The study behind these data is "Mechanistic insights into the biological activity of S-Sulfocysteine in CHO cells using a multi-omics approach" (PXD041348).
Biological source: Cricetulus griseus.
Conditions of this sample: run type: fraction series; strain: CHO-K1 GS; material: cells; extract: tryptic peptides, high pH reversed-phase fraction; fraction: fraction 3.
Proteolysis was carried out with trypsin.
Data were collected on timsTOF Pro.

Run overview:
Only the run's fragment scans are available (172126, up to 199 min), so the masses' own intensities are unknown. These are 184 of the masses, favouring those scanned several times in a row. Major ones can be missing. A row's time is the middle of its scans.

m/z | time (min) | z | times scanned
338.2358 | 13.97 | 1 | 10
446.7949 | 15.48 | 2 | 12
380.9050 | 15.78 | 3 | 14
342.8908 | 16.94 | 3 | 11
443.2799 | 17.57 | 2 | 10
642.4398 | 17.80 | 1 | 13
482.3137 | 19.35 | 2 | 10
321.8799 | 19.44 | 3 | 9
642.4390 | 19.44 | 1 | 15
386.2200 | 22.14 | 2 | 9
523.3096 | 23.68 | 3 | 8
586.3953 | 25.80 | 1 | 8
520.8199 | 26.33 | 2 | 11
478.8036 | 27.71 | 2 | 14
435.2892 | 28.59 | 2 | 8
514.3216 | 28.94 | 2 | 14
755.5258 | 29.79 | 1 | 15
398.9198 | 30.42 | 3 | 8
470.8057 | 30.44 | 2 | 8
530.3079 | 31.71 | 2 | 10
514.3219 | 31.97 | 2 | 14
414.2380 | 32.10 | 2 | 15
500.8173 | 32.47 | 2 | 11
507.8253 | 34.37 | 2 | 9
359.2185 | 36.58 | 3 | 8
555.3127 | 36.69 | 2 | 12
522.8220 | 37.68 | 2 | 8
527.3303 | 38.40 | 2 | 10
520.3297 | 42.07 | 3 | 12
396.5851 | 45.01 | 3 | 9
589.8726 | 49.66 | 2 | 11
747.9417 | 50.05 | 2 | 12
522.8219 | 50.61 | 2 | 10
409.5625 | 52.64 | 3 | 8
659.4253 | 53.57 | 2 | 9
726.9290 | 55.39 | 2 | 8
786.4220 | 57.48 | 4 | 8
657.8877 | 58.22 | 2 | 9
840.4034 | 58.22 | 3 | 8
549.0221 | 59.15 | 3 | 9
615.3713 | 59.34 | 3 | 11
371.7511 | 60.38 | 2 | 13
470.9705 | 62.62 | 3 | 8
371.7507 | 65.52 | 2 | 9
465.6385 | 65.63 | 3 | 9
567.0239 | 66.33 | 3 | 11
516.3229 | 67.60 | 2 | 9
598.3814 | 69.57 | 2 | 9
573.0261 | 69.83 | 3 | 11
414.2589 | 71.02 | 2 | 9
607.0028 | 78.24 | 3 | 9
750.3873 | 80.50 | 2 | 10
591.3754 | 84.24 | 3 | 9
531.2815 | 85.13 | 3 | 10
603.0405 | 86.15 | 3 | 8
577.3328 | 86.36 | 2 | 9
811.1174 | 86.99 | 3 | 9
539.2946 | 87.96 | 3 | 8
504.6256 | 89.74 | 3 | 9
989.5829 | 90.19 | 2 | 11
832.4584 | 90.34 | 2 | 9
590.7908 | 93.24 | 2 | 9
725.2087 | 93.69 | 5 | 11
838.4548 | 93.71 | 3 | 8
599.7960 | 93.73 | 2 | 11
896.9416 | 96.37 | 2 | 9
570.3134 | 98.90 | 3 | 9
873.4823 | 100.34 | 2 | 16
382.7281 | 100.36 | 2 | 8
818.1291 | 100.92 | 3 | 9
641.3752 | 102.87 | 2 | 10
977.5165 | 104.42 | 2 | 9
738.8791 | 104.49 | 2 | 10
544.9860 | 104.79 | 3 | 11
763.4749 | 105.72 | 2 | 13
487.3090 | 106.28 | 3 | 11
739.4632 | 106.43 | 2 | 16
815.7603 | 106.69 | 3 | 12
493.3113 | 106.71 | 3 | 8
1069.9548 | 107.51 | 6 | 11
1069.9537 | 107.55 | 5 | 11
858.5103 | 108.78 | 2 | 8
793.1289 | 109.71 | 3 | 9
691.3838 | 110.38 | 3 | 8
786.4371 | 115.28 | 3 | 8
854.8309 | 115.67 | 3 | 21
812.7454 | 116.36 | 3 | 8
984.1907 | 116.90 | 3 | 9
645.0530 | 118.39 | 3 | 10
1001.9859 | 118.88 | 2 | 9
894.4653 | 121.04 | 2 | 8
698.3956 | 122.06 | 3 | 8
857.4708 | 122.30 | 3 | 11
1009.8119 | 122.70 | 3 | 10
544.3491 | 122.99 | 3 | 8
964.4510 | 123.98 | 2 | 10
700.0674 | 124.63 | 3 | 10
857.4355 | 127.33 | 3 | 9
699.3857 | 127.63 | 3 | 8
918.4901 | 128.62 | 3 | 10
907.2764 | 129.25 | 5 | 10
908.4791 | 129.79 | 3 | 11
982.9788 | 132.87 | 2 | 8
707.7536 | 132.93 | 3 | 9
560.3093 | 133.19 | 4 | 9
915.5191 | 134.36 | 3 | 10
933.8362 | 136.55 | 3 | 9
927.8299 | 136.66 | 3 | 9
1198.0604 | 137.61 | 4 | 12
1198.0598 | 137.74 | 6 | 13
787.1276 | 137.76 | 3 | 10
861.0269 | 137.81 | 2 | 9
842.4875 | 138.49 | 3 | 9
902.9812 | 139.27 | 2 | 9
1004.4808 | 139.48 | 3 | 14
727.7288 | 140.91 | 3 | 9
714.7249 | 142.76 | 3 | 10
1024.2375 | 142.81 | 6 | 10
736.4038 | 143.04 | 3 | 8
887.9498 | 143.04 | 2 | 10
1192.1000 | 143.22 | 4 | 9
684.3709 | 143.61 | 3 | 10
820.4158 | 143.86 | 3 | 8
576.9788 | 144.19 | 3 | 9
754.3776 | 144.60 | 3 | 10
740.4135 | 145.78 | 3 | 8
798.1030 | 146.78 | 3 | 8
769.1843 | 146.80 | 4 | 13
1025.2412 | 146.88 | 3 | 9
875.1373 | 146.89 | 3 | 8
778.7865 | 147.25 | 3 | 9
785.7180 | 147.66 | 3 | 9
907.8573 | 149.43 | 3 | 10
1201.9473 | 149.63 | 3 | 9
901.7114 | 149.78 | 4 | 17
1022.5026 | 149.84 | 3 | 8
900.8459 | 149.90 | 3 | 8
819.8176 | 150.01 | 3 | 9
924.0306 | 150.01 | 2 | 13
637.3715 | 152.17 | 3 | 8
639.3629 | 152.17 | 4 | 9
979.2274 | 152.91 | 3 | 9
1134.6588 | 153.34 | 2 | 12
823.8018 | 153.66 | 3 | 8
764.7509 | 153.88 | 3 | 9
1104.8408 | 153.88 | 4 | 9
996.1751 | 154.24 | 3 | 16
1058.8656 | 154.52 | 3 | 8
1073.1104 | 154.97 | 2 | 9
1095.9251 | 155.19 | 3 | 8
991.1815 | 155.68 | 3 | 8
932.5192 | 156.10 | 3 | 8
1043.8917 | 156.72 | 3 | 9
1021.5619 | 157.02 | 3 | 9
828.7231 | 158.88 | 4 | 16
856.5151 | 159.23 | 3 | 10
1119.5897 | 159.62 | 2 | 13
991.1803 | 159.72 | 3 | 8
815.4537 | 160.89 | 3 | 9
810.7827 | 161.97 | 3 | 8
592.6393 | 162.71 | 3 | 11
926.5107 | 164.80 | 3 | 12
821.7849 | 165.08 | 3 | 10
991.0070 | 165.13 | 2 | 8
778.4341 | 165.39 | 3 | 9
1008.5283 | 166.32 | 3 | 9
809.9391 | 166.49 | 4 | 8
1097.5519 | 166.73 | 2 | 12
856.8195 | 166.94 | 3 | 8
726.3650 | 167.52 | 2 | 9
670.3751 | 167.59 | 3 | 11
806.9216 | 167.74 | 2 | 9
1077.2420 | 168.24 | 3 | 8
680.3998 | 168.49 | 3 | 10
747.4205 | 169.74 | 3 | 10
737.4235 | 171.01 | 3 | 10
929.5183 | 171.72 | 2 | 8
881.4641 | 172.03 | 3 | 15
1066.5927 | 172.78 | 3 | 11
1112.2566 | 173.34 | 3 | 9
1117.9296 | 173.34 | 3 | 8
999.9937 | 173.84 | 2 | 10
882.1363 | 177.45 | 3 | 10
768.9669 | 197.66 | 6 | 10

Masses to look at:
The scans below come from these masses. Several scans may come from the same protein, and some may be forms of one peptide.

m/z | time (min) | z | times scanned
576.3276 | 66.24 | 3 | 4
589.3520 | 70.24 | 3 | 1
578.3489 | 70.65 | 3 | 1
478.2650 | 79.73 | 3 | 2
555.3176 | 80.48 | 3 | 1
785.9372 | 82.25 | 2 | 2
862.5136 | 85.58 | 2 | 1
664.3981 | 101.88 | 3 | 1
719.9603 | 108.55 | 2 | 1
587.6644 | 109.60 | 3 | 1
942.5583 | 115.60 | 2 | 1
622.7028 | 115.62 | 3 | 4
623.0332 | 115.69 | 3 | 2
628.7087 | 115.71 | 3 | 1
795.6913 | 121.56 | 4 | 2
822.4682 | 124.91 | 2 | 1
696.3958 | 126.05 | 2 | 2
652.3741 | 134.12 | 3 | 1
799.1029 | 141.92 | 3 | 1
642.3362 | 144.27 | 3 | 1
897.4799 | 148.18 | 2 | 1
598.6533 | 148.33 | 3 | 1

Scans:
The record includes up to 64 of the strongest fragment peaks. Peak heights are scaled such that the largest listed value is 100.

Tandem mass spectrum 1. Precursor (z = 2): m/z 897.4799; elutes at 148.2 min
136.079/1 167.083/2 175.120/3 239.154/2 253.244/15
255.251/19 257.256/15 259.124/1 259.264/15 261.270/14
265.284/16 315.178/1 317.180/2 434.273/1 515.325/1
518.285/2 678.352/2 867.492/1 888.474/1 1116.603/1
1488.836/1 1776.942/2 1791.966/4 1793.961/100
Top hit: (+304.21)-QMNPFIEDILNR
ID confidence: very likely
Other contenders: none close
Protein: Exportin-T (Xpot, G3H9J8)
Peak annotations:
136.079/1[?] 167.083/2[?] 175.120/3[y1+] 239.154/2[?] 253.244/15[?]
255.251/19[?] 257.256/15[?] 259.124/1[?] 259.264/15[?] 261.270/14[?]
265.284/16[?] 315.178/1[?] 317.180/2[?] 434.273/1[?] 515.325/1[y4+]
518.285/2[?] 678.352/2[b3+] 867.492/1[?] 888.474/1[parent-H2O++] 1116.603/1[y9+]
1488.836/1[?] 1776.942/2[?] 1791.966/4[?] 1793.961/100[parent+]

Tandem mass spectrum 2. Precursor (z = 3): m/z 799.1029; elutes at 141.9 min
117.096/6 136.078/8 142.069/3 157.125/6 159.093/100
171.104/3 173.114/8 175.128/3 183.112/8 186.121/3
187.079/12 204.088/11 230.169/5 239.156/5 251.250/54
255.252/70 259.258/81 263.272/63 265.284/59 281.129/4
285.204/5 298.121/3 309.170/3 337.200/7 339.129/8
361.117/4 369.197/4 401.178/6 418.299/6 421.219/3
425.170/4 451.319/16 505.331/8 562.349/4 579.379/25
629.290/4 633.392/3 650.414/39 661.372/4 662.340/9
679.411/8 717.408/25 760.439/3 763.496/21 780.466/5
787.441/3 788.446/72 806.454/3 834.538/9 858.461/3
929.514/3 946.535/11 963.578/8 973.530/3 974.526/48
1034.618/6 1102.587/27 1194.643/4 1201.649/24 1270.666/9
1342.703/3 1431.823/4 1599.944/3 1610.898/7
Top hit: (+304.21)-ISPDAWQVC(+57.02)AEALAQK(+304.21)
ID confidence: near certain
Other contenders: none close
Protein: Exportin-T (Xpot, G3H9J8)
Peak annotations:
117.096/6[?] 136.078/8[?] 142.069/3[?] 157.125/6[?] 159.093/100[W immonium]
171.104/3[?] 173.114/8[?] 175.128/3[?] 183.112/8[?] 186.121/3[?]
187.079/12[?] 204.088/11[?] 230.169/5[?] 239.156/5[?] 251.250/54[?]
255.252/70[?] 259.258/81[?] 263.272/63[?] 265.284/59[?] 281.129/4[?]
285.204/5[?] 298.121/3[?] 309.170/3[?] 337.200/7[?] 339.129/8[?]
361.117/4[internal-C(+57.02)AE] 369.197/4[?] 401.178/6[?] 418.299/6[b1+] 421.219/3[?]
425.170/4[?] 451.319/16[y1+] 505.331/8[b2+] 562.349/4[y2-NH3+] 579.379/25[y2+]
629.290/4[?] 633.392/3[y3-NH3+] 650.414/39[y3+] 661.372/4[?] 662.340/9[?]
679.411/8[?] 717.408/25[b4+] 760.439/3[?] 763.496/21[y4+] 780.466/5[?]
787.441/3[?] 788.446/72[b5+] 806.454/3[?] 834.538/9[y5+] 858.461/3[?]
929.514/3[?] 946.535/11[a6+] 963.578/8[y6+] 973.530/3[?] 974.526/48[b6+]
1034.618/6[y7+] 1102.587/27[b7+] 1194.643/4[y8+] 1201.649/24[b8+] 1270.666/9[?]
1342.703/3[?] 1431.823/4[?] 1599.944/3[?] 1610.898/7[?]

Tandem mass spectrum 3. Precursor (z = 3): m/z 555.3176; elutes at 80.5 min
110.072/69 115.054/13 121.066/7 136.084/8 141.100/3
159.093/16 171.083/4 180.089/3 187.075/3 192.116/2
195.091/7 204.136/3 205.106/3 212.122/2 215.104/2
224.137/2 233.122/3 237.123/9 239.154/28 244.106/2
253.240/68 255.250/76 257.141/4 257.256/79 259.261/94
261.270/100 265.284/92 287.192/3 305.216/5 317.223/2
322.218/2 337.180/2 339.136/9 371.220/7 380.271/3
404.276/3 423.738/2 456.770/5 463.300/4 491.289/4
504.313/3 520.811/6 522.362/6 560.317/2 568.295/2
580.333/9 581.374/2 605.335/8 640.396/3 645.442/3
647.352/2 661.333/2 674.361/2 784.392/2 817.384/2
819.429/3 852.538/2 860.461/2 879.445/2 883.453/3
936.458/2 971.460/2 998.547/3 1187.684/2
Top hit: (+304.21)-WNVDSVHAK(+304.21)
ID confidence: very likely
Other contenders: none close
Protein: Alpha-parvin isoform X1 (Parva, A0A8C2QGY3)
Peak annotations:
110.072/69[H immonium] 115.054/13[?] 121.066/7[?] 136.084/8[?] 141.100/3[?]
159.093/16[W immonium] 171.083/4[?] 180.089/3[?] 187.075/3[?] 192.116/2[?]
195.091/7[?] 204.136/3[?] 205.106/3[?] 212.122/2[?] 215.104/2[?]
224.137/2[?] 233.122/3[?] 237.123/9[?] 239.154/28[?] 244.106/2[?]
253.240/68[?] 255.250/76[?] 257.141/4[?] 257.256/79[?] 259.261/94[?]
261.270/100[?] 265.284/92[?] 287.192/3[?] 305.216/5[cleaved tag] 317.223/2[?]
322.218/2[?] 337.180/2[?] 339.136/9[?] 371.220/7[?] 380.271/3[?]
404.276/3[?] 423.738/2[?] 456.770/5[?] 463.300/4[a1+] 491.289/4[b1+]
504.313/3[?] 520.811/6[?] 522.362/6[y2+] 560.317/2[?] 568.295/2[?]
580.333/9[?] 581.374/2[?] 605.335/8[b2+] 640.396/3[?] 645.442/3[?]
647.352/2[?] 661.333/2[?] 674.361/2[?] 784.392/2[?] 817.384/2[?]
819.429/3[b4+] 852.538/2[?] 860.461/2[?] 879.445/2[?] 883.453/3[?]
936.458/2[?] 971.460/2[?] 998.547/3[?] 1187.684/2[?]

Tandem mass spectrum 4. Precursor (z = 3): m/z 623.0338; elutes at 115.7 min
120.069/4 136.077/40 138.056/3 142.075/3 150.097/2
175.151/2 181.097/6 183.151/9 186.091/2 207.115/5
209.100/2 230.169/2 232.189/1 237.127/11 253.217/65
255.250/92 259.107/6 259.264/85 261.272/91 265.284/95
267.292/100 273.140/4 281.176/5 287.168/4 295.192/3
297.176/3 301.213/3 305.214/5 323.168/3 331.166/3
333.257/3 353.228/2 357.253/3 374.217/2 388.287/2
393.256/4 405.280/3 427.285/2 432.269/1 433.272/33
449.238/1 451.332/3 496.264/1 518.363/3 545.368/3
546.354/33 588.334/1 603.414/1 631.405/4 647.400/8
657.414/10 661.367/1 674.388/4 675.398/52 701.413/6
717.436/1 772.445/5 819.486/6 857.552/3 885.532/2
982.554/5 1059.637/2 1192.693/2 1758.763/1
Top hit: (+304.21)-QLEPIYTN(-17.03)LGK(+304.21)
ID confidence: likely
Other contenders: none close
Protein: Protein disulfide-isomerase (H671_8g19557, A0A061HWS2), if the peptide is right
Peak annotations:
120.069/4[?] 136.077/40[Y immonium] 138.056/3[?] 142.075/3[?] 150.097/2[?]
175.151/2[?] 181.097/6[?] 183.151/9[?] 186.091/2[?] 207.115/5[?]
209.100/2[?] 230.169/2[?] 232.189/1[?] 237.127/11[?] 253.217/65[?]
255.250/92[?] 259.107/6[?] 259.264/85[?] 261.272/91[?] 265.284/95[?]
267.292/100[?] 273.140/4[?] 281.176/5[?] 287.168/4[?] 295.192/3[?]
297.176/3[?] 301.213/3[?] 305.214/5[cleaved tag] 323.168/3[?] 331.166/3[?]
333.257/3[?] 353.228/2[?] 357.253/3[?] 374.217/2[?] 388.287/2[?]
393.256/4[?] 405.280/3[a1+] 427.285/2[?] 432.269/1[?] 433.272/33[b1+]
449.238/1[?] 451.332/3[?] 496.264/1[?] 518.363/3[a2+] 545.368/3[?]
546.354/33[b2+] 588.334/1[y8-NH3++] 603.414/1[y3-H2O+] 631.405/4[?] 647.400/8[a3+]
657.414/10[?] 661.367/1[y9++] 674.388/4[?] 675.398/52[b3+] 701.413/6[y4-NH3+]
717.436/1[?] 772.445/5[b4+] 819.486/6[y5+] 857.552/3[?] 885.532/2[b5+]
982.554/5[y6+] 1059.637/2[?] 1192.693/2[y8+] 1758.763/1[?]

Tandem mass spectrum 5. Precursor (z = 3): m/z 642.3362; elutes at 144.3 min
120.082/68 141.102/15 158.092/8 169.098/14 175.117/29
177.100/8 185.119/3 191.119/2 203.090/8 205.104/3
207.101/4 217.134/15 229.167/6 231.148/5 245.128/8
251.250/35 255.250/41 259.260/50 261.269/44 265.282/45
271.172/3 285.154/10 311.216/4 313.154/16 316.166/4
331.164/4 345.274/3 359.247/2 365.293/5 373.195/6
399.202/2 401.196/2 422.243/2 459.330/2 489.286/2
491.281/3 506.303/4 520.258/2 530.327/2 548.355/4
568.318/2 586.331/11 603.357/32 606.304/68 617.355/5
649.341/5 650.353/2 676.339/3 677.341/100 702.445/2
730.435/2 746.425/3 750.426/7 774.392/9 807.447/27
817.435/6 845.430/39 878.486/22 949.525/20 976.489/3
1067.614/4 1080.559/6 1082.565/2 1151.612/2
Top hit: (+304.21)-ADDAPAMAAGFPFALR
ID confidence: near certain
Other contenders: none close
Protein: CCAAT/enhancer-binding protein (A0A8C2LE83)
Peak annotations:
120.082/68[F immonium] 141.102/15[internal-AP-CO] 158.092/8[y1-NH3+] 169.098/14[internal-AP] 175.117/29[y1+]
177.100/8[?] 185.119/3[?] 191.119/2[?] 203.090/8[?] 205.104/3[?]
207.101/4[?] 217.134/15[internal-FP-CO] 229.167/6[?] 231.148/5[?] 245.128/8[internal-FP]
251.250/35[?] 255.250/41[?] 259.260/50[?] 261.269/44[?] 265.282/45[?]
271.172/3[y2-NH3+] 285.154/10[?] 311.216/4[?] 313.154/16[?] 316.166/4[internal-PFA]
331.164/4[?] 345.274/3[?] 359.247/2[y3+] 365.293/5[?] 373.195/6[?]
399.202/2[?] 401.196/2[?] 422.243/2[?] 459.330/2[?] 489.286/2[y4-NH3+]
491.281/3[b2+] 506.303/4[y4+] 520.258/2[?] 530.327/2[?] 548.355/4[?]
568.318/2[?] 586.331/11[y5-NH3+] 603.357/32[y5+] 606.304/68[b3+] 617.355/5[?]
649.341/5[a4+] 650.353/2[?] 676.339/3[?] 677.341/100[b4+] 702.445/2[?]
730.435/2[?] 746.425/3[?] 750.426/7[y6+] 774.392/9[b5+] 807.447/27[y7+]
817.435/6[a6+] 845.430/39[b6+] 878.486/22[y8+] 949.525/20[y9+] 976.489/3[b7+]
1067.614/4[?] 1080.559/6[y10+] 1082.565/2[?] 1151.612/2[y11+]

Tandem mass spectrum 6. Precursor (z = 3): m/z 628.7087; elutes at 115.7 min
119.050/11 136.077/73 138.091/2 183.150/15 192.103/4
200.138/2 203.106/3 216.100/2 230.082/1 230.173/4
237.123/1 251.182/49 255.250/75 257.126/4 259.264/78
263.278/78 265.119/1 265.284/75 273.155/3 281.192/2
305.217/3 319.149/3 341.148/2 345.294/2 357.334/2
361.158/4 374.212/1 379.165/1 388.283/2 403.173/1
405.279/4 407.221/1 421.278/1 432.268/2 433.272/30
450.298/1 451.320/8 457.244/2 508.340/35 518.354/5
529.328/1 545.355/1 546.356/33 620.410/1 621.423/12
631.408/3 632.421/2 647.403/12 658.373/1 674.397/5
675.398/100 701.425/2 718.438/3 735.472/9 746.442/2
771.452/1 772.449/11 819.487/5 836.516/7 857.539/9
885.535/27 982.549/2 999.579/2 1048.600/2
Top hit: (+304.21)-QLEPIYTNLGK(+304.21)
ID confidence: near certain
Other contenders: none close
Protein: Protein disulfide-isomerase (H671_8g19557, A0A061HWS2)
Peak annotations:
119.050/11[?] 136.077/73[Y immonium] 138.091/2[?] 183.150/15[?] 192.103/4[?]
200.138/2[?] 203.106/3[?] 216.100/2[?] 230.082/1[?] 230.173/4[?]
237.123/1[internal-YT-CO] 251.182/49[?] 255.250/75[?] 257.126/4[?] 259.264/78[?]
263.278/78[?] 265.119/1[internal-YT] 265.284/75[?] 273.155/3[?] 281.192/2[?]
305.217/3[?] 319.149/3[?] 341.148/2[?] 345.294/2[?] 357.334/2[?]
361.158/4[?] 374.212/1[?] 379.165/1[?] 388.283/2[?] 403.173/1[?]
405.279/4[a1+] 407.221/1[?] 421.278/1[?] 432.268/2[?] 433.272/30[b1+]
450.298/1[?] 451.320/8[y1+] 457.244/2[?] 508.340/35[y2+] 518.354/5[?]
529.328/1[b2-NH3+] 545.355/1[?] 546.356/33[b2+] 620.410/1[?] 621.423/12[y3+]
631.408/3[?] 632.421/2[?] 647.403/12[a3+] 658.373/1[b3-NH3+] 674.397/5[?]
675.398/100[b3+] 701.425/2[?] 718.438/3[y4-NH3+] 735.472/9[y4+] 746.442/2[?]
771.452/1[?] 772.449/11[b4+] 819.487/5[y5-NH3+] 836.516/7[y5+] 857.539/9[a5+]
885.535/27[b5+] 982.549/2[y6-NH3+] 999.579/2[y6+] 1048.600/2[b6+]

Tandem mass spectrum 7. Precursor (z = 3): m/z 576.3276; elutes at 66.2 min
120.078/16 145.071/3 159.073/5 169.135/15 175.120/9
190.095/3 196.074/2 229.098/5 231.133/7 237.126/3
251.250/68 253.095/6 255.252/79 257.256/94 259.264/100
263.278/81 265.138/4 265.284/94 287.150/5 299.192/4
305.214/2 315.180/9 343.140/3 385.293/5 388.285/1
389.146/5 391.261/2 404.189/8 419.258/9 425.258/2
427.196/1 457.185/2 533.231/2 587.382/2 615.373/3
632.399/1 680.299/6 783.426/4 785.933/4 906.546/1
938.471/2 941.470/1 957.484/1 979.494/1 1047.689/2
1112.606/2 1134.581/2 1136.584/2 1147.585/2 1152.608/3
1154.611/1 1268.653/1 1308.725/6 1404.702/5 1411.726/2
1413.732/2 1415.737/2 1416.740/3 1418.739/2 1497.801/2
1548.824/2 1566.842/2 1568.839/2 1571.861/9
Top hit: (+304.21)-NPVK(+304.21)FEGGDR
ID confidence: very likely
Other contenders: none close
Protein: Protein disulfide-isomerase (H671_8g19557, A0A061HWS2)
Peak annotations:
120.078/16[F immonium] 145.071/3[?] 159.073/5[?] 169.135/15[?] 175.120/9[y1+]
190.095/3[?] 196.074/2[?] 229.098/5[?] 231.133/7[?] 237.126/3[?]
251.250/68[?] 253.095/6[?] 255.252/79[?] 257.256/94[?] 259.264/100[?]
263.278/81[?] 265.138/4[?] 265.284/94[?] 287.150/5[?] 299.192/4[?]
305.214/2[cleaved tag] 315.180/9[?] 343.140/3[?] 385.293/5[?] 388.285/1[?]
389.146/5[?] 391.261/2[a1+] 404.189/8[y4+] 419.258/9[b1+] 425.258/2[?]
427.196/1[?] 457.185/2[?] 533.231/2[y5+] 587.382/2[a3+] 615.373/3[b3+]
632.399/1[?] 680.299/6[y6+] 783.426/4[?] 785.933/4[?] 906.546/1[?]
938.471/2[?] 941.470/1[?] 957.484/1[?] 979.494/1[?] 1047.689/2[b4+]
1112.606/2[y7+] 1134.581/2[?] 1136.584/2[?] 1147.585/2[?] 1152.608/3[?]
1154.611/1[?] 1268.653/1[?] 1308.725/6[y9+] 1404.702/5[?] 1411.726/2[?]
1413.732/2[?] 1415.737/2[?] 1416.740/3[?] 1418.739/2[?] 1497.801/2[?]
1548.824/2[?] 1566.842/2[?] 1568.839/2[?] 1571.861/9[?]

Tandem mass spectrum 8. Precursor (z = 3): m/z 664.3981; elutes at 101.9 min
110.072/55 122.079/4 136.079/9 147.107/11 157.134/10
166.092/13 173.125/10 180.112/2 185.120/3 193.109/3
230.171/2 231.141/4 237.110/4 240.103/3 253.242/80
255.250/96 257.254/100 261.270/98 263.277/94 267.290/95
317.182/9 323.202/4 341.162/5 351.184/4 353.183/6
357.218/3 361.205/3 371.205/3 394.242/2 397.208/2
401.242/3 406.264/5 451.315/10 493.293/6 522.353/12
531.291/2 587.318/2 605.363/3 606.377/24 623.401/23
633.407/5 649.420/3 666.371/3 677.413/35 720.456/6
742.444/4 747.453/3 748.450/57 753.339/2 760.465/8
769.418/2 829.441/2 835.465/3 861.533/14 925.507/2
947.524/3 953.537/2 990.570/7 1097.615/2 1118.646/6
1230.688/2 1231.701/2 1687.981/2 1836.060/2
Top hit: (+304.21)-TSLAALEQIHTAK(+304.21)
ID confidence: near certain
Other contenders: none close
Protein: GRIP1-associated protein 1 isoform X1 (Gripap1, A0A9J7GLM9)
Peak annotations:
110.072/55[H immonium] 122.079/4[?] 136.079/9[?] 147.107/11[?] 157.134/10[?]
166.092/13[?] 173.125/10[?] 180.112/2[?] 185.120/3[?] 193.109/3[?]
230.171/2[?] 231.141/4[?] 237.110/4[?] 240.103/3[?] 253.242/80[?]
255.250/96[?] 257.254/100[?] 261.270/98[?] 263.277/94[?] 267.290/95[?]
317.182/9[?] 323.202/4[?] 341.162/5[?] 351.184/4[?] 353.183/6[?]
357.218/3[?] 361.205/3[?] 371.205/3[?] 394.242/2[?] 397.208/2[?]
401.242/3[?] 406.264/5[b1+] 451.315/10[y1+] 493.293/6[b2+] 522.353/12[y2+]
531.291/2[?] 587.318/2[?] 605.363/3[?] 606.377/24[b3+] 623.401/23[y3+]
633.407/5[?] 649.420/3[a4+] 666.371/3[?] 677.413/35[b4+] 720.456/6[a5+]
742.444/4[y4-H2O+] 747.453/3[?] 748.450/57[b5+] 753.339/2[?] 760.465/8[y4+]
769.418/2[?] 829.441/2[?] 835.465/3[?] 861.533/14[b6+] 925.507/2[?]
947.524/3[?] 953.537/2[?] 990.570/7[b7+] 1097.615/2[?] 1118.646/6[b8+]
1230.688/2[?] 1231.701/2[b9+] 1687.981/2[?] 1836.060/2[?]

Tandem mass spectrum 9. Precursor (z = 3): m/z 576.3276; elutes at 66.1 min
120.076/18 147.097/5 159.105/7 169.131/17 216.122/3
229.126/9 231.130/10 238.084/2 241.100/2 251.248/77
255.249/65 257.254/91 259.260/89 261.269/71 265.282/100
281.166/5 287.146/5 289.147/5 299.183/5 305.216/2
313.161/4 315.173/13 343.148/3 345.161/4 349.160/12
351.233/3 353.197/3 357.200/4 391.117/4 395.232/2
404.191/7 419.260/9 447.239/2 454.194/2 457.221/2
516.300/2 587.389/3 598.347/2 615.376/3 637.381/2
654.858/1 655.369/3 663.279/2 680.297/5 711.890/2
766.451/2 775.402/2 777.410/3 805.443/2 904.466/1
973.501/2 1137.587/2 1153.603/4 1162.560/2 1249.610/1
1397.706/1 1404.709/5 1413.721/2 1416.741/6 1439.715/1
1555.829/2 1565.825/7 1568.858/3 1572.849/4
Same precursor as scan 7 and at about the same time. Shared peaks include scan 7's b1+, b3+, y4+ and y6+.
Top hit: (+304.21)-NPVK(+304.21)FEGGDR
ID confidence: very likely
Other contenders: none close
Protein: Protein disulfide-isomerase (H671_8g19557, A0A061HWS2)
Peak annotations:
120.076/18[?] 147.097/5[?] 159.105/7[?] 169.131/17[?] 216.122/3[?]
229.126/9[?] 231.130/10[?] 238.084/2[?] 241.100/2[?] 251.248/77[?]
255.249/65[?] 257.254/91[?] 259.260/89[?] 261.269/71[?] 265.282/100[?]
281.166/5[?] 287.146/5[?] 289.147/5[?] 299.183/5[?] 305.216/2[?]
313.161/4[?] 315.173/13[?] 343.148/3[?] 345.161/4[?] 349.160/12[?]
351.233/3[?] 353.197/3[?] 357.200/4[?] 391.117/4[?] 395.232/2[?]
404.191/7[y4+] 419.260/9[b1+] 447.239/2[?] 454.194/2[?] 457.221/2[?]
516.300/2[b2+] 587.389/3[a3+] 598.347/2[b3-NH3+] 615.376/3[b3+] 637.381/2[?]
654.858/1[y9++] 655.369/3[?] 663.279/2[y6-NH3+] 680.297/5[y6+] 711.890/2[?]
766.451/2[?] 775.402/2[?] 777.410/3[?] 805.443/2[?] 904.466/1[?]
973.501/2[?] 1137.587/2[?] 1153.603/4[?] 1162.560/2[?] 1249.610/1[?]
1397.706/1[?] 1404.709/5[?] 1413.721/2[?] 1416.741/6[?] 1439.715/1[?]
1555.829/2[?] 1565.825/7[?] 1568.858/3[?] 1572.849/4[?]

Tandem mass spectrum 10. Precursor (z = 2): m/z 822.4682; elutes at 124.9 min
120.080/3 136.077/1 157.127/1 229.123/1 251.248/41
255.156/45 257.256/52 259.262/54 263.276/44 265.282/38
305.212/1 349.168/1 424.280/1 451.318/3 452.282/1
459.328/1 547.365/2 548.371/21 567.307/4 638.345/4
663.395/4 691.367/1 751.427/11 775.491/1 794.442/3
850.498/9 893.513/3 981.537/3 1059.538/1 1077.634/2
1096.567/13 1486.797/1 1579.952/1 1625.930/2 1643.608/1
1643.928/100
Top hit: (+304.21)-FDAIVMDPK(+304.21)
ID confidence: near certain
Other contenders: none close
Protein: Protein disulfide-isomerase (H671_8g19557, A0A061HWS2)
Peak annotations:
120.080/3[F immonium] 136.077/1[?] 157.127/1[?] 229.123/1[?] 251.248/41[?]
255.156/45[?] 257.256/52[?] 259.262/54[?] 263.276/44[?] 265.282/38[?]
305.212/1[cleaved tag] 349.168/1[?] 424.280/1[?] 451.318/3[y1+] 452.282/1[b1+]
459.328/1[?] 547.365/2[?] 548.371/21[y2+] 567.307/4[b2+] 638.345/4[b3+]
663.395/4[y3+] 691.367/1[?] 751.427/11[b4+] 775.491/1[?] 794.442/3[y4+]
850.498/9[b5+] 893.513/3[y5+] 981.537/3[b6+] 1059.538/1[?] 1077.634/2[y7+]
1096.567/13[b7+] 1486.797/1[?] 1579.952/1[?] 1625.930/2[?] 1643.608/1[?]
1643.928/100[parent+]

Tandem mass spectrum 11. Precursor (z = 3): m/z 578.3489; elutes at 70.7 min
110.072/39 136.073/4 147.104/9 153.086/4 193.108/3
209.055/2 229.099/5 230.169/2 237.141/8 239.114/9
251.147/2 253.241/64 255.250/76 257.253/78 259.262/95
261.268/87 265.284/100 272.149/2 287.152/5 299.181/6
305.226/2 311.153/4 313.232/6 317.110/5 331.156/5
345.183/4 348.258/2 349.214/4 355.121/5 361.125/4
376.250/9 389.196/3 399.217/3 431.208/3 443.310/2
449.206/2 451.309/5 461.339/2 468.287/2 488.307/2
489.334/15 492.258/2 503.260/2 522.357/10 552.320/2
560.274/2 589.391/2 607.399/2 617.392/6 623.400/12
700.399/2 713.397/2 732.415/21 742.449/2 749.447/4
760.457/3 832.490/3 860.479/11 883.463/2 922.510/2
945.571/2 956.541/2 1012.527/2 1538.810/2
Top hit: (+304.21)-ALQDQIHTAK(+304.21)
ID confidence: very likely
Other contenders: none close
Protein: a variant or close relative of GRIP1-associated protein 1 isoform X1 (Gripap1, A0A9J7GLM9)
Peak annotations:
110.072/39[H immonium] 136.073/4[?] 147.104/9[?] 153.086/4[?] 193.108/3[?]
209.055/2[?] 229.099/5[?] 230.169/2[?] 237.141/8[?] 239.114/9[?]
251.147/2[?] 253.241/64[?] 255.250/76[?] 257.253/78[?] 259.262/95[?]
261.268/87[?] 265.284/100[?] 272.149/2[?] 287.152/5[?] 299.181/6[?]
305.226/2[?] 311.153/4[?] 313.232/6[?] 317.110/5[?] 331.156/5[?]
345.183/4[?] 348.258/2[a1+] 349.214/4[?] 355.121/5[?] 361.125/4[?]
376.250/9[b1+] 389.196/3[?] 399.217/3[?] 431.208/3[?] 443.310/2[?]
449.206/2[?] 451.309/5[?] 461.339/2[a2+] 468.287/2[?] 488.307/2[?]
489.334/15[b2+] 492.258/2[?] 503.260/2[?] 522.357/10[y2+] 552.320/2[?]
560.274/2[?] 589.391/2[a3+] 607.399/2[?] 617.392/6[b3+] 623.400/12[y3+]
700.399/2[?] 713.397/2[?] 732.415/21[b4+] 742.449/2[y4-H2O+] 749.447/4[?]
760.457/3[y4+] 832.490/3[?] 860.479/11[b5+] 883.463/2[?] 922.510/2[?]
945.571/2[?] 956.541/2[b6-NH3+] 1012.527/2[?] 1538.810/2[?]

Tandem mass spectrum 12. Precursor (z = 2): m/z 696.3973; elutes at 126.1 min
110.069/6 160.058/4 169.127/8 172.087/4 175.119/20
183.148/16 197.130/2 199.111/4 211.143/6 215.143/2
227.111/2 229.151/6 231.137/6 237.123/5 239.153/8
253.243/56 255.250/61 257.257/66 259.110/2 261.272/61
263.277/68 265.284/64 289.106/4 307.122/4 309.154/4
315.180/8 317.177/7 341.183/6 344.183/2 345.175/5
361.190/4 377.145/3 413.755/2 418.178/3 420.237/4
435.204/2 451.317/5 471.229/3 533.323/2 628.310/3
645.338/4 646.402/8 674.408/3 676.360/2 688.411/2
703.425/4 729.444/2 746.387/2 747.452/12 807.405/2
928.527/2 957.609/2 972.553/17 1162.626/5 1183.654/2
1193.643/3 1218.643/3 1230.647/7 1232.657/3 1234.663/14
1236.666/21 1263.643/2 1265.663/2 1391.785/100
Top hit: (+304.21)-DLLTPLMER
ID confidence: very likely
Other contenders: none close
Protein: Exportin-T (Xpot, G3H9J8)
Peak annotations:
110.069/6[?] 160.058/4[?] 169.127/8[?] 172.087/4[?] 175.119/20[y1+]
183.148/16[?] 197.130/2[?] 199.111/4[?] 211.143/6[?] 215.143/2[?]
227.111/2[?] 229.151/6[?] 231.137/6[?] 237.123/5[?] 239.153/8[?]
253.243/56[?] 255.250/61[?] 257.257/66[?] 259.110/2[?] 261.272/61[?]
263.277/68[?] 265.284/64[?] 289.106/4[?] 307.122/4[?] 309.154/4[?]
315.180/8[?] 317.177/7[?] 341.183/6[?] 344.183/2[?] 345.175/5[?]
361.190/4[?] 377.145/3[?] 413.755/2[?] 418.178/3[y3-NH3+] 420.237/4[b1+]
435.204/2[y3+] 451.317/5[?] 471.229/3[?] 533.323/2[b2+] 628.310/3[y5-NH3+]
645.338/4[y5+] 646.402/8[b3+] 674.408/3[?] 676.360/2[?] 688.411/2[?]
703.425/4[?] 729.444/2[b4-H2O+] 746.387/2[y6+] 747.452/12[b4+] 807.405/2[?]
928.527/2[?] 957.609/2[b6+] 972.553/17[y8+] 1162.626/5[?] 1183.654/2[?]
1193.643/3[?] 1218.643/3[?] 1230.647/7[?] 1232.657/3[?] 1234.663/14[?]
1236.666/21[?] 1263.643/2[?] 1265.663/2[?] 1391.785/100[parent+]

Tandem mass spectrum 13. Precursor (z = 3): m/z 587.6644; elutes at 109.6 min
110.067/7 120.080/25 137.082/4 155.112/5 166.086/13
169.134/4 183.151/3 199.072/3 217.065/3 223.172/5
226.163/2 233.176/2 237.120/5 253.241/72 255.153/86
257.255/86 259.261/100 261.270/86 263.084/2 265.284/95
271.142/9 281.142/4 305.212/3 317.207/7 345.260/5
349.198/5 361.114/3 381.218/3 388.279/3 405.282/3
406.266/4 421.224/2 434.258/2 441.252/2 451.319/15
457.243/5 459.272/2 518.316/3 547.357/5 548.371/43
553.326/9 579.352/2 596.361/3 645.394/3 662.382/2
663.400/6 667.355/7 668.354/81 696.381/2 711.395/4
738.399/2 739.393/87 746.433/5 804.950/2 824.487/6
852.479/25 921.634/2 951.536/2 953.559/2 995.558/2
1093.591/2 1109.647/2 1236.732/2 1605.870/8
Relative to scan 10, the neutral mass is about 117.05 Da heavier. Shared peaks include scan 10's y1+, y2+ and y3+.
Top hit: (+304.21)-TFDAIVM(+15.99)DPK(+304.21)
ID confidence: near certain
Other contenders: none close
Protein: Protein disulfide-isomerase (H671_8g19557, A0A061HWS2)
Peak annotations:
110.067/7[?] 120.080/25[F immonium] 137.082/4[?] 155.112/5[?] 166.086/13[?]
169.134/4[?] 183.151/3[?] 199.072/3[?] 217.065/3[?] 223.172/5[?]
226.163/2[y1++] 233.176/2[?] 237.120/5[?] 253.241/72[?] 255.153/86[?]
257.255/86[?] 259.261/100[?] 261.270/86[?] 263.084/2[?] 265.284/95[?]
271.142/9[?] 281.142/4[?] 305.212/3[cleaved tag] 317.207/7[?] 345.260/5[?]
349.198/5[?] 361.114/3[?] 381.218/3[?] 388.279/3[?] 405.282/3[?]
406.266/4[b1+] 421.224/2[?] 434.258/2[?] 441.252/2[?] 451.319/15[y1+]
457.243/5[?] 459.272/2[?] 518.316/3[?] 547.357/5[?] 548.371/43[y2+]
553.326/9[b2+] 579.352/2[?] 596.361/3[?] 645.394/3[y3-H2O+] 662.382/2[?]
663.400/6[y3+] 667.355/7[?] 668.354/81[b3+] 696.381/2[?] 711.395/4[a4+]
738.399/2[?] 739.393/87[b4+] 746.433/5[y4-CH4SO+] 804.950/2[?] 824.487/6[a5+]
852.479/25[b5+] 921.634/2[?] 951.536/2[b6+] 953.559/2[?] 995.558/2[?]
1093.591/2[?] 1109.647/2[?] 1236.732/2[?] 1605.870/8[?]

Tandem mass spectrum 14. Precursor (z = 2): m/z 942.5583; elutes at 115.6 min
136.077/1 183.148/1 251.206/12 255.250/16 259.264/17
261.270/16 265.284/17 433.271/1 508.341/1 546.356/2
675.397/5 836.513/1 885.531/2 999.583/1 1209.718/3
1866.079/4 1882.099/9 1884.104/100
Same neutral mass as scan 6, at another charge and at about the same time. Shared peaks include that scan's b1+, b2+, b3+, b5+, y2+, y5+ and y6+.
Top hit: (+304.21)-QLEPIYTNLGK(+304.21)
ID confidence: very likely
Other contenders: none close
Protein: Protein disulfide-isomerase (H671_8g19557, A0A061HWS2)
Peak annotations:
136.077/1[Y immonium] 183.148/1[?] 251.206/12[?] 255.250/16[?] 259.264/17[?]
261.270/16[?] 265.284/17[?] 433.271/1[b1+] 508.341/1[y2+] 546.356/2[b2+]
675.397/5[b3+] 836.513/1[y5+] 885.531/2[b5+] 999.583/1[y6+] 1209.718/3[y8+]
1866.079/4[?] 1882.099/9[?] 1884.104/100[parent+]

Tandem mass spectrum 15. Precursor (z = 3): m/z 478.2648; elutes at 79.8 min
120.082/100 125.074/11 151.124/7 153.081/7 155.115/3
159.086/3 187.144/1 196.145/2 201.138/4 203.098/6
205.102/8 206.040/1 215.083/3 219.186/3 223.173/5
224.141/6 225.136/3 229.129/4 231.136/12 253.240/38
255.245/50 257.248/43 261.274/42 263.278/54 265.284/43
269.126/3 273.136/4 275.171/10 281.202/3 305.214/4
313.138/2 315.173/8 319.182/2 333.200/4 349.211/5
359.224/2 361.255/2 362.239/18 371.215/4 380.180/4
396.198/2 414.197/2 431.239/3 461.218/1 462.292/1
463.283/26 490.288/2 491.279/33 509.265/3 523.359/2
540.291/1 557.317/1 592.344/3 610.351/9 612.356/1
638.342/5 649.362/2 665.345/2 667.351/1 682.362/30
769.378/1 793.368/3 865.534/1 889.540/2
Top hit: none found

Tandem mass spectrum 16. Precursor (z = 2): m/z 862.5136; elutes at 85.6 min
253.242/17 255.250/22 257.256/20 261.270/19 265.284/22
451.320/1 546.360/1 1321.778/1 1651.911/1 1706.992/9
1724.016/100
Top hit: (+304.21)-LQAENTALQK(+304.21)
ID confidence: toss-up
Other contenders: none close
Protein: GRIP1-associated protein 1 isoform X1 (Gripap1, A0A9J7GLM9), if the peptide is right
Peak annotations:
253.242/17[?] 255.250/22[?] 257.256/20[?] 261.270/19[?] 265.284/22[?]
451.320/1[y1+] 546.360/1[b2+] 1321.778/1[?] 1651.911/1[?] 1706.992/9[?]
1724.016/100[parent+]

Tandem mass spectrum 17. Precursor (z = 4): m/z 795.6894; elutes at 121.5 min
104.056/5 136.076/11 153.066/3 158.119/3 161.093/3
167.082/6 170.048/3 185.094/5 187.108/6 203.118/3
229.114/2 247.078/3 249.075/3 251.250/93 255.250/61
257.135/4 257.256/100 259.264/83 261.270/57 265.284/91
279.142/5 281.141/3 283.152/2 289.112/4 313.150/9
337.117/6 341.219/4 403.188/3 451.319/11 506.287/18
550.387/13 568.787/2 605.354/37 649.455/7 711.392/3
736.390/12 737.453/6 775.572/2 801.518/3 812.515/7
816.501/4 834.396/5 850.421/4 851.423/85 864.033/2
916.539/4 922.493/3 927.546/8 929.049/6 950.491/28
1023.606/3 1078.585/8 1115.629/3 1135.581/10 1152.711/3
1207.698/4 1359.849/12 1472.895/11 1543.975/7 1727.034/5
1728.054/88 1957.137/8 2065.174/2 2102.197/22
Top hit: (+304.21)-SNVMDVQGSTEPSAIK(+304.21)DYVVK(+304.21)
ID confidence: near certain
Other contenders: none close
Protein: Protein disulfide-isomerase (H671_8g19557, A0A061HWS2)
Peak annotations:
104.056/5[?] 136.076/11[Y immonium] 153.066/3[?] 158.119/3[?] 161.093/3[?]
167.082/6[?] 170.048/3[?] 185.094/5[?] 187.108/6[?] 203.118/3[?]
229.114/2[?] 247.078/3[?] 249.075/3[?] 251.250/93[?] 255.250/61[?]
257.135/4[?] 257.256/100[?] 259.264/83[?] 261.270/57[?] 265.284/91[?]
279.142/5[?] 281.141/3[?] 283.152/2[?] 289.112/4[?] 313.150/9[?]
337.117/6[?] 341.219/4[?] 403.188/3[?] 451.319/11[y1+] 506.287/18[b2+]
550.387/13[y2+] 568.787/2[?] 605.354/37[b3+] 649.455/7[y3+] 711.392/3[?]
736.390/12[b4+] 737.453/6[?] 775.572/2[?] 801.518/3[internal-PSAIK(+304.21)] 812.515/7[y4+]
816.501/4[?] 834.396/5[b5-NH3+] 850.421/4[?] 851.423/85[b5+] 864.033/2[?]
916.539/4[internal-PSAIK(+304.21)D] 922.493/3[a6+] 927.546/8[y5+] 929.049/6[y11++] 950.491/28[b6+]
1023.606/3[?] 1078.585/8[?] 1115.629/3[y15++] 1135.581/10[b8+] 1152.711/3[?]
1207.698/4[?] 1359.849/12[y6+] 1472.895/11[?] 1543.975/7[y8+] 1727.034/5[?]
1728.054/88[y10+] 1957.137/8[?] 2065.174/2[?] 2102.197/22[y14+]

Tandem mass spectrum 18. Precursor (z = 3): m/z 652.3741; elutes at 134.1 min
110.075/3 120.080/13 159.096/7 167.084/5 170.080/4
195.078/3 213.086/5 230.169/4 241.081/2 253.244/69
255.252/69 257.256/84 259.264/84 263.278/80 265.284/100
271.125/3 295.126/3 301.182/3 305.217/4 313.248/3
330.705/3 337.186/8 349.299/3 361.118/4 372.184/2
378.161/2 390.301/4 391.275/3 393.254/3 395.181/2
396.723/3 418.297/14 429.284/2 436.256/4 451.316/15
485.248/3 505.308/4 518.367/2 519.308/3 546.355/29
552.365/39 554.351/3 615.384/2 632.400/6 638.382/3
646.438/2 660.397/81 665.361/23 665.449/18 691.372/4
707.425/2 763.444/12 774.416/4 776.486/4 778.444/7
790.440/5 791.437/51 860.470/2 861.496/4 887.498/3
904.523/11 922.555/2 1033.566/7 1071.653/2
Top hit: (+304.21)-LQNMLEEQLTK(+304.21)
ID confidence: near certain
Other contenders: none close
Protein: GRIP1-associated protein 1 isoform X1 (Gripap1, A0A9J7GLM9)
Peak annotations:
110.075/3[?] 120.080/13[?] 159.096/7[?] 167.084/5[?] 170.080/4[?]
195.078/3[?] 213.086/5[?] 230.169/4[?] 241.081/2[?] 253.244/69[?]
255.252/69[?] 257.256/84[?] 259.264/84[?] 263.278/80[?] 265.284/100[?]
271.125/3[?] 295.126/3[?] 301.182/3[?] 305.217/4[?] 313.248/3[?]
330.705/3[?] 337.186/8[?] 349.299/3[?] 361.118/4[?] 372.184/2[?]
378.161/2[?] 390.301/4[a1+] 391.275/3[?] 393.254/3[?] 395.181/2[?]
396.723/3[?] 418.297/14[b1+] 429.284/2[?] 436.256/4[?] 451.316/15[y1+]
485.248/3[?] 505.308/4[?] 518.367/2[?] 519.308/3[?] 546.355/29[b2+]
552.365/39[y2+] 554.351/3[?] 615.384/2[?] 632.400/6[a3+] 638.382/3[?]
646.438/2[?] 660.397/81[b3+] 665.361/23[?] 665.449/18[y3+] 691.372/4[?]
707.425/2[?] 763.444/12[a4+] 774.416/4[b4-NH3+] 776.486/4[y4-NH3+] 778.444/7[?]
790.440/5[?] 791.437/51[b4+] 860.470/2[?] 861.496/4[?] 887.498/3[b5-NH3+]
904.523/11[b5+] 922.555/2[y5+] 1033.566/7[b6+] 1071.653/2[?]

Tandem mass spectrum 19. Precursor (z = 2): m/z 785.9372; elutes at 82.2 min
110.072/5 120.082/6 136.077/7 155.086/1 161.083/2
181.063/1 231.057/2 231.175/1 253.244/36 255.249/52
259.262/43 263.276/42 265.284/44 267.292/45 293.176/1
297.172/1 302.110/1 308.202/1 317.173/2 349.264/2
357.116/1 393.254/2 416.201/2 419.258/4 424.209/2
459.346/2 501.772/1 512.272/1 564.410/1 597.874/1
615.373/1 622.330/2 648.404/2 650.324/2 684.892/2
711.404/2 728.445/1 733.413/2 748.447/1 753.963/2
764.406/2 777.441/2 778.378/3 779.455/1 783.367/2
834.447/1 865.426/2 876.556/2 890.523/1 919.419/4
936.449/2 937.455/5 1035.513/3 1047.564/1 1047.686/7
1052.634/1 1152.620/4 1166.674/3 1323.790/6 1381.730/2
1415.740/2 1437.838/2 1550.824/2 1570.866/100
Relative to scan 7, the neutral mass is about 156.10 Da lighter. The peaks in common include that scan's b1+, b3+ and b4+. Moved by the same mass: that scan's y9+ to 1152.62 (y8+ here).
Top hit: (+304.21)-NPVK(+304.21)FEGGD
ID confidence: likely
Other contenders: none close
Protein: Protein disulfide-isomerase (H671_8g19557, A0A061HWS2), if the peptide is right
Peak annotations:
110.072/5[?] 120.082/6[F immonium] 136.077/7[?] 155.086/1[?] 161.083/2[?]
181.063/1[?] 231.057/2[?] 231.175/1[?] 253.244/36[?] 255.249/52[?]
259.262/43[?] 263.276/42[?] 265.284/44[?] 267.292/45[?] 293.176/1[?]
297.172/1[?] 302.110/1[?] 308.202/1[?] 317.173/2[?] 349.264/2[?]
357.116/1[?] 393.254/2[?] 416.201/2[?] 419.258/4[b1+] 424.209/2[?]
459.346/2[?] 501.772/1[?] 512.272/1[?] 564.410/1[?] 597.874/1[b5++]
615.373/1[b3+] 622.330/2[?] 648.404/2[?] 650.324/2[?] 684.892/2[?]
711.404/2[?] 728.445/1[?] 733.413/2[?] 748.447/1[?] 753.963/2[?]
764.406/2[?] 777.441/2[parent-NH3++] 778.378/3[?] 779.455/1[?] 783.367/2[?]
834.447/1[?] 865.426/2[?] 876.556/2[?] 890.523/1[?] 919.419/4[?]
936.449/2[?] 937.455/5[?] 1035.513/3[?] 1047.564/1[?] 1047.686/7[b4+]
1052.634/1[?] 1152.620/4[y8+] 1166.674/3[?] 1323.790/6[b6+] 1381.730/2[?]
1415.740/2[?] 1437.838/2[b8+] 1550.824/2[?] 1570.866/100[parent+]

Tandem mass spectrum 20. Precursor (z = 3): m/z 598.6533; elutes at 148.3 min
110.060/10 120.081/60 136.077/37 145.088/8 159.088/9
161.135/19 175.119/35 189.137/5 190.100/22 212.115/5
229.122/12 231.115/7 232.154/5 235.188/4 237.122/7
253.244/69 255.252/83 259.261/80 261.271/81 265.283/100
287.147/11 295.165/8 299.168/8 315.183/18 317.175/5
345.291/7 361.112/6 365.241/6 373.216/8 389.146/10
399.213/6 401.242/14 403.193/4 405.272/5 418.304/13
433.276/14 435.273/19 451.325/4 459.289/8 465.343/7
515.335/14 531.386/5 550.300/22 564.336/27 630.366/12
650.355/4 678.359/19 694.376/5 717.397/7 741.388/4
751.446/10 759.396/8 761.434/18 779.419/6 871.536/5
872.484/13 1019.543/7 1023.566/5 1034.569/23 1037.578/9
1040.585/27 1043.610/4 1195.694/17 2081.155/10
Same neutral mass as scan 1, at another charge and at about the same time. Recurring here: scan 1's b3+, y1+ and y4+.
Top hit: (+304.21)-QMNPFIEDILNR
ID confidence: near certain
Other contenders: none close
Protein: Exportin-T (Xpot, G3H9J8)
Peak annotations:
110.060/10[?] 120.081/60[F immonium] 136.077/37[?] 145.088/8[?] 159.088/9[?]
161.135/19[?] 175.119/35[y1+] 189.137/5[?] 190.100/22[?] 212.115/5[?]
229.122/12[?] 231.115/7[?] 232.154/5[?] 235.188/4[?] 237.122/7[?]
253.244/69[?] 255.252/83[?] 259.261/80[?] 261.271/81[?] 265.283/100[?]
287.147/11[?] 295.165/8[?] 299.168/8[?] 315.183/18[?] 317.175/5[?]
345.291/7[?] 361.112/6[?] 365.241/6[?] 373.216/8[?] 389.146/10[?]
399.213/6[?] 401.242/14[?] 403.193/4[?] 405.272/5[a1+] 418.304/13[?]
433.276/14[b1+] 435.273/19[?] 451.325/4[?] 459.289/8[?] 465.343/7[?]
515.335/14[y4+] 531.386/5[?] 550.300/22[y9-NH3++] 564.336/27[?] 630.366/12[y5+]
650.355/4[a3+] 678.359/19[b3+] 694.376/5[?] 717.397/7[?] 741.388/4[y6-H2O+]
751.446/10[?] 759.396/8[y6+] 761.434/18[?] 779.419/6[?] 871.536/5[?]
872.484/13[y7+] 1019.543/7[y8+] 1023.566/5[?] 1034.569/23[?] 1037.578/9[?]
1040.585/27[?] 1043.610/4[?] 1195.694/17[?] 2081.155/10[?]

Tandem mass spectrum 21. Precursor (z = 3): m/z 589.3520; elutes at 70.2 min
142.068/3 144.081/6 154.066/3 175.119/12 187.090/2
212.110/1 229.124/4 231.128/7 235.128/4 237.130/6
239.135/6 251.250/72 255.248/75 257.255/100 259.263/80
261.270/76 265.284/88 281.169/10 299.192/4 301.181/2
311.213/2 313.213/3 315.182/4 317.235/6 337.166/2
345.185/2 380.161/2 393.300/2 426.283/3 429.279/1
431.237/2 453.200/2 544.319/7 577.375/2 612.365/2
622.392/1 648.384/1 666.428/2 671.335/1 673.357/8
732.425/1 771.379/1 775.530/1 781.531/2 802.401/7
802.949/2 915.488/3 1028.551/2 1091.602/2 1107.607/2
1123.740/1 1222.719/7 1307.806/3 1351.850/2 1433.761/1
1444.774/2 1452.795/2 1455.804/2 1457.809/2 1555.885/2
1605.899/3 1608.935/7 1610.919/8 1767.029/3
Top hit: (+304.21)-NK(+304.21)IEELQQR
ID confidence: very likely
Other contenders: none close
Protein: GRIP1-associated protein 1 isoform X1 (Gripap1, A0A9J7GLM9)
Peak annotations:
142.068/3[?] 144.081/6[?] 154.066/3[?] 175.119/12[y1+] 187.090/2[?]
212.110/1[?] 229.124/4[?] 231.128/7[?] 235.128/4[?] 237.130/6[?]
239.135/6[?] 251.250/72[?] 255.248/75[?] 257.255/100[?] 259.263/80[?]
261.270/76[?] 265.284/88[?] 281.169/10[?] 299.192/4[?] 301.181/2[?]
311.213/2[?] 313.213/3[?] 315.182/4[?] 317.235/6[?] 337.166/2[?]
345.185/2[?] 380.161/2[?] 393.300/2[?] 426.283/3[b2++] 429.279/1[?]
431.237/2[y3+] 453.200/2[?] 544.319/7[y4+] 577.375/2[?] 612.365/2[?]
622.392/1[?] 648.384/1[?] 666.428/2[?] 671.335/1[?] 673.357/8[y5+]
732.425/1[b7++] 771.379/1[?] 775.530/1[?] 781.531/2[?] 802.401/7[y6+]
802.949/2[?] 915.488/3[y7+] 1028.551/2[?] 1091.602/2[?] 1107.607/2[?]
1123.740/1[?] 1222.719/7[b5+] 1307.806/3[?] 1351.850/2[?] 1433.761/1[?]
1444.774/2[?] 1452.795/2[?] 1455.804/2[?] 1457.809/2[?] 1555.885/2[?]
1605.899/3[?] 1608.935/7[?] 1610.919/8[?] 1767.029/3[?]

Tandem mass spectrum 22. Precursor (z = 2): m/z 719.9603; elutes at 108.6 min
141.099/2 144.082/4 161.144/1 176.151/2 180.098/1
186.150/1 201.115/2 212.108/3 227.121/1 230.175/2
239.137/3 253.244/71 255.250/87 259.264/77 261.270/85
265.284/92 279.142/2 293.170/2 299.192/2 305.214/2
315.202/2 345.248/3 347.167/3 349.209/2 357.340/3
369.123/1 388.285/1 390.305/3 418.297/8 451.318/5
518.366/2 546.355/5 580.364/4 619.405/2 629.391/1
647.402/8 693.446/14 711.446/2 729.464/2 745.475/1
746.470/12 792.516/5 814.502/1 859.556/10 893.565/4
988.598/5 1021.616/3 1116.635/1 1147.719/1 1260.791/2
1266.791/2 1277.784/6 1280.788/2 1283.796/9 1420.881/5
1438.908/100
Top hit: (+304.21)-LQTVLEK(+304.21)
ID confidence: very likely
Other contenders: none close
Protein: Alpha-parvin isoform X1 (Parva, A0A8C2QGY3)
Peak annotations:
141.099/2[?] 144.082/4[?] 161.144/1[?] 176.151/2[?] 180.098/1[?]
186.150/1[?] 201.115/2[?] 212.108/3[?] 227.121/1[?] 230.175/2[?]
239.137/3[?] 253.244/71[?] 255.250/87[?] 259.264/77[?] 261.270/85[?]
265.284/92[?] 279.142/2[?] 293.170/2[?] 299.192/2[?] 305.214/2[cleaved tag]
315.202/2[?] 345.248/3[?] 347.167/3[?] 349.209/2[?] 357.340/3[?]
369.123/1[?] 388.285/1[?] 390.305/3[a1+] 418.297/8[b1+] 451.318/5[y1+]
518.366/2[a2+] 546.355/5[b2+] 580.364/4[y2+] 619.405/2[a3+] 629.391/1[b3-H2O+]
647.402/8[b3+] 693.446/14[y3+] 711.446/2[parent-NH3++] 729.464/2[?] 745.475/1[?]
746.470/12[b4+] 792.516/5[y4+] 814.502/1[?] 859.556/10[b5+] 893.565/4[y5+]
988.598/5[b6+] 1021.616/3[y6+] 1116.635/1[?] 1147.719/1[?] 1260.791/2[?]
1266.791/2[?] 1277.784/6[?] 1280.788/2[?] 1283.796/9[?] 1420.881/5[?]
1438.908/100[parent+]

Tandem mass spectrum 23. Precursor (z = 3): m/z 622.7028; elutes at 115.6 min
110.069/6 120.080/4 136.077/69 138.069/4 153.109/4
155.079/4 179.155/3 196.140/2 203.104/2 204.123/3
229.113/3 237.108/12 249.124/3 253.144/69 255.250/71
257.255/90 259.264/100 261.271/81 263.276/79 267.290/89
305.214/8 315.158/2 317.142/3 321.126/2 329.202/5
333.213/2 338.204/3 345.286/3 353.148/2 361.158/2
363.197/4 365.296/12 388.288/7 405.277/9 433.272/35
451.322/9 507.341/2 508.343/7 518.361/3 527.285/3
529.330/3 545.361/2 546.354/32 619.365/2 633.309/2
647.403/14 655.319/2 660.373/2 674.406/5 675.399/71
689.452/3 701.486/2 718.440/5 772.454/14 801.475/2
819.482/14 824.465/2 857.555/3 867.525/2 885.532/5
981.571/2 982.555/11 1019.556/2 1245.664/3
Relative to scan 14, this peptide measures about 18.02 Da lighter. Recurring here: that scan's b1+, b2+, b3+, b5+ and y2+. Moved by the same mass: scan 14's y6+ to 981.57.
Top hit: (+304.21)-QLEPIYT(-18.01)NLGK(+304.21)
ID confidence: very likely
Other contenders: none close
Protein: Protein disulfide-isomerase (H671_8g19557, A0A061HWS2)
Peak annotations:
110.069/6[?] 120.080/4[?] 136.077/69[Y immonium] 138.069/4[?] 153.109/4[?]
155.079/4[?] 179.155/3[?] 196.140/2[?] 203.104/2[?] 204.123/3[?]
229.113/3[?] 237.108/12[?] 249.124/3[?] 253.144/69[?] 255.250/71[?]
257.255/90[?] 259.264/100[?] 261.271/81[?] 263.276/79[?] 267.290/89[?]
305.214/8[cleaved tag] 315.158/2[?] 317.142/3[?] 321.126/2[?] 329.202/5[?]
333.213/2[?] 338.204/3[?] 345.286/3[?] 353.148/2[?] 361.158/2[?]
363.197/4[?] 365.296/12[?] 388.288/7[?] 405.277/9[a1+] 433.272/35[b1+]
451.322/9[y1+] 507.341/2[?] 508.343/7[y2+] 518.361/3[a2+] 527.285/3[?]
529.330/3[b2-NH3+] 545.361/2[?] 546.354/32[b2+] 619.365/2[?] 633.309/2[?]
647.403/14[a3+] 655.319/2[?] 660.373/2[?] 674.406/5[?] 675.399/71[b3+]
689.452/3[?] 701.486/2[?] 718.440/5[y4-NH3+] 772.454/14[b4+] 801.475/2[y5-NH3+]
819.482/14[?] 824.465/2[?] 857.555/3[?] 867.525/2[b5-H2O+] 885.532/5[b5+]
981.571/2[y6+] 982.555/11[?] 1019.556/2[?] 1245.664/3[b8+]

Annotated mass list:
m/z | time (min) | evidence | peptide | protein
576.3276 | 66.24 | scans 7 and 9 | (+304.21)-NPVK(+304.21)FEGGDR | Protein disulfide-isomerase (A0A061HWS2)
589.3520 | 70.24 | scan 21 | (+304.21)-NK(+304.21)IEELQQR | Gripap1
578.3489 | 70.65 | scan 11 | (+304.21)-ALQDQIHTAK(+304.21) | a variant or close relative of Gripap1
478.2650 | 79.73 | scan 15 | unassigned | -
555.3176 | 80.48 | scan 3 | (+304.21)-WNVDSVHAK(+304.21) | Parva
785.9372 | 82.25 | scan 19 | (+304.21)-NPVK(+304.21)FEGGD (uncertain) | Protein disulfide-isomerase (A0A061HWS2), if the peptide is right
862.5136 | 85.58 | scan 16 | (+304.21)-LQAENTALQK(+304.21) (uncertain) | Gripap1, if the peptide is right
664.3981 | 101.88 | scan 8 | (+304.21)-TSLAALEQIHTAK(+304.21) | Gripap1
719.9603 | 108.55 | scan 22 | (+304.21)-LQTVLEK(+304.21) | Parva
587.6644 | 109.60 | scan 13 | (+304.21)-TFDAIVM(+15.99)DPK(+304.21) | Protein disulfide-isomerase (A0A061HWS2)
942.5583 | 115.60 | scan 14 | (+304.21)-QLEPIYTNLGK(+304.21) | Protein disulfide-isomerase (A0A061HWS2)
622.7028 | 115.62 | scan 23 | (+304.21)-QLEPIYT(-18.01)NLGK(+304.21) | Protein disulfide-isomerase (A0A061HWS2)
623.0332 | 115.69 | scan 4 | (+304.21)-QLEPIYTN(-17.03)LGK(+304.21) (uncertain) | Protein disulfide-isomerase (A0A061HWS2), if the peptide is right
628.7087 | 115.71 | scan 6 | (+304.21)-QLEPIYTNLGK(+304.21) | Protein disulfide-isomerase (A0A061HWS2)
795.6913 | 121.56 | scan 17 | (+304.21)-SNVMDVQGSTEPSAIK(+304.21)DYVVK(+304.21) | Protein disulfide-isomerase (A0A061HWS2)
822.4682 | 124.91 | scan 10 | (+304.21)-FDAIVMDPK(+304.21) | Protein disulfide-isomerase (A0A061HWS2)
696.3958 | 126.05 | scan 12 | (+304.21)-DLLTPLMER | Xpot
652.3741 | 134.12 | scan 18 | (+304.21)-LQNMLEEQLTK(+304.21) | Gripap1
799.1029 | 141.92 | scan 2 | (+304.21)-ISPDAWQVC(+57.02)AEALAQK(+304.21) | Xpot
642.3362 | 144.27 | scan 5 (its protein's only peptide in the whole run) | (+304.21)-ADDAPAMAAGFPFALR | CCAAT/enhancer-binding protein (A0A8C2LE83) (rests on one peptide)
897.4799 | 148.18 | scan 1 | (+304.21)-QMNPFIEDILNR | Xpot
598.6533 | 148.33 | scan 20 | (+304.21)-QMNPFIEDILNR | Xpot

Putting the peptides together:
- Scans 1, 2, 12 and 20: 3 peptides of Exportin-T (Xpot, G3H9J8). These scans cover residues 30-45, 558-569 and 619-627 of its 962 residues.
- Scans 3 and 22: 2 peptides of Alpha-parvin isoform X1 (Parva, A0A8C2QGY3). These scans cover residues 157-163 and 177-185 of its 372 residues.
- Scans 6, 7, 9, 10, 13, 14, 17 and 23: 5 peptides of Protein disulfide-isomerase (H671_8g19557, A0A061HWS2). These scans cover residues 1096-1116, 1259-1268, 1285-1295 and 1338-1347 of its 1370 residues. Scans 4 and 19 may belong here too.
- Scans 8, 11, 18 and 21: 4 peptides of GRIP1-associated protein 1 isoform X1 (Gripap1, A0A9J7GLM9) or of its close relatives. Scan 16 may belong here too.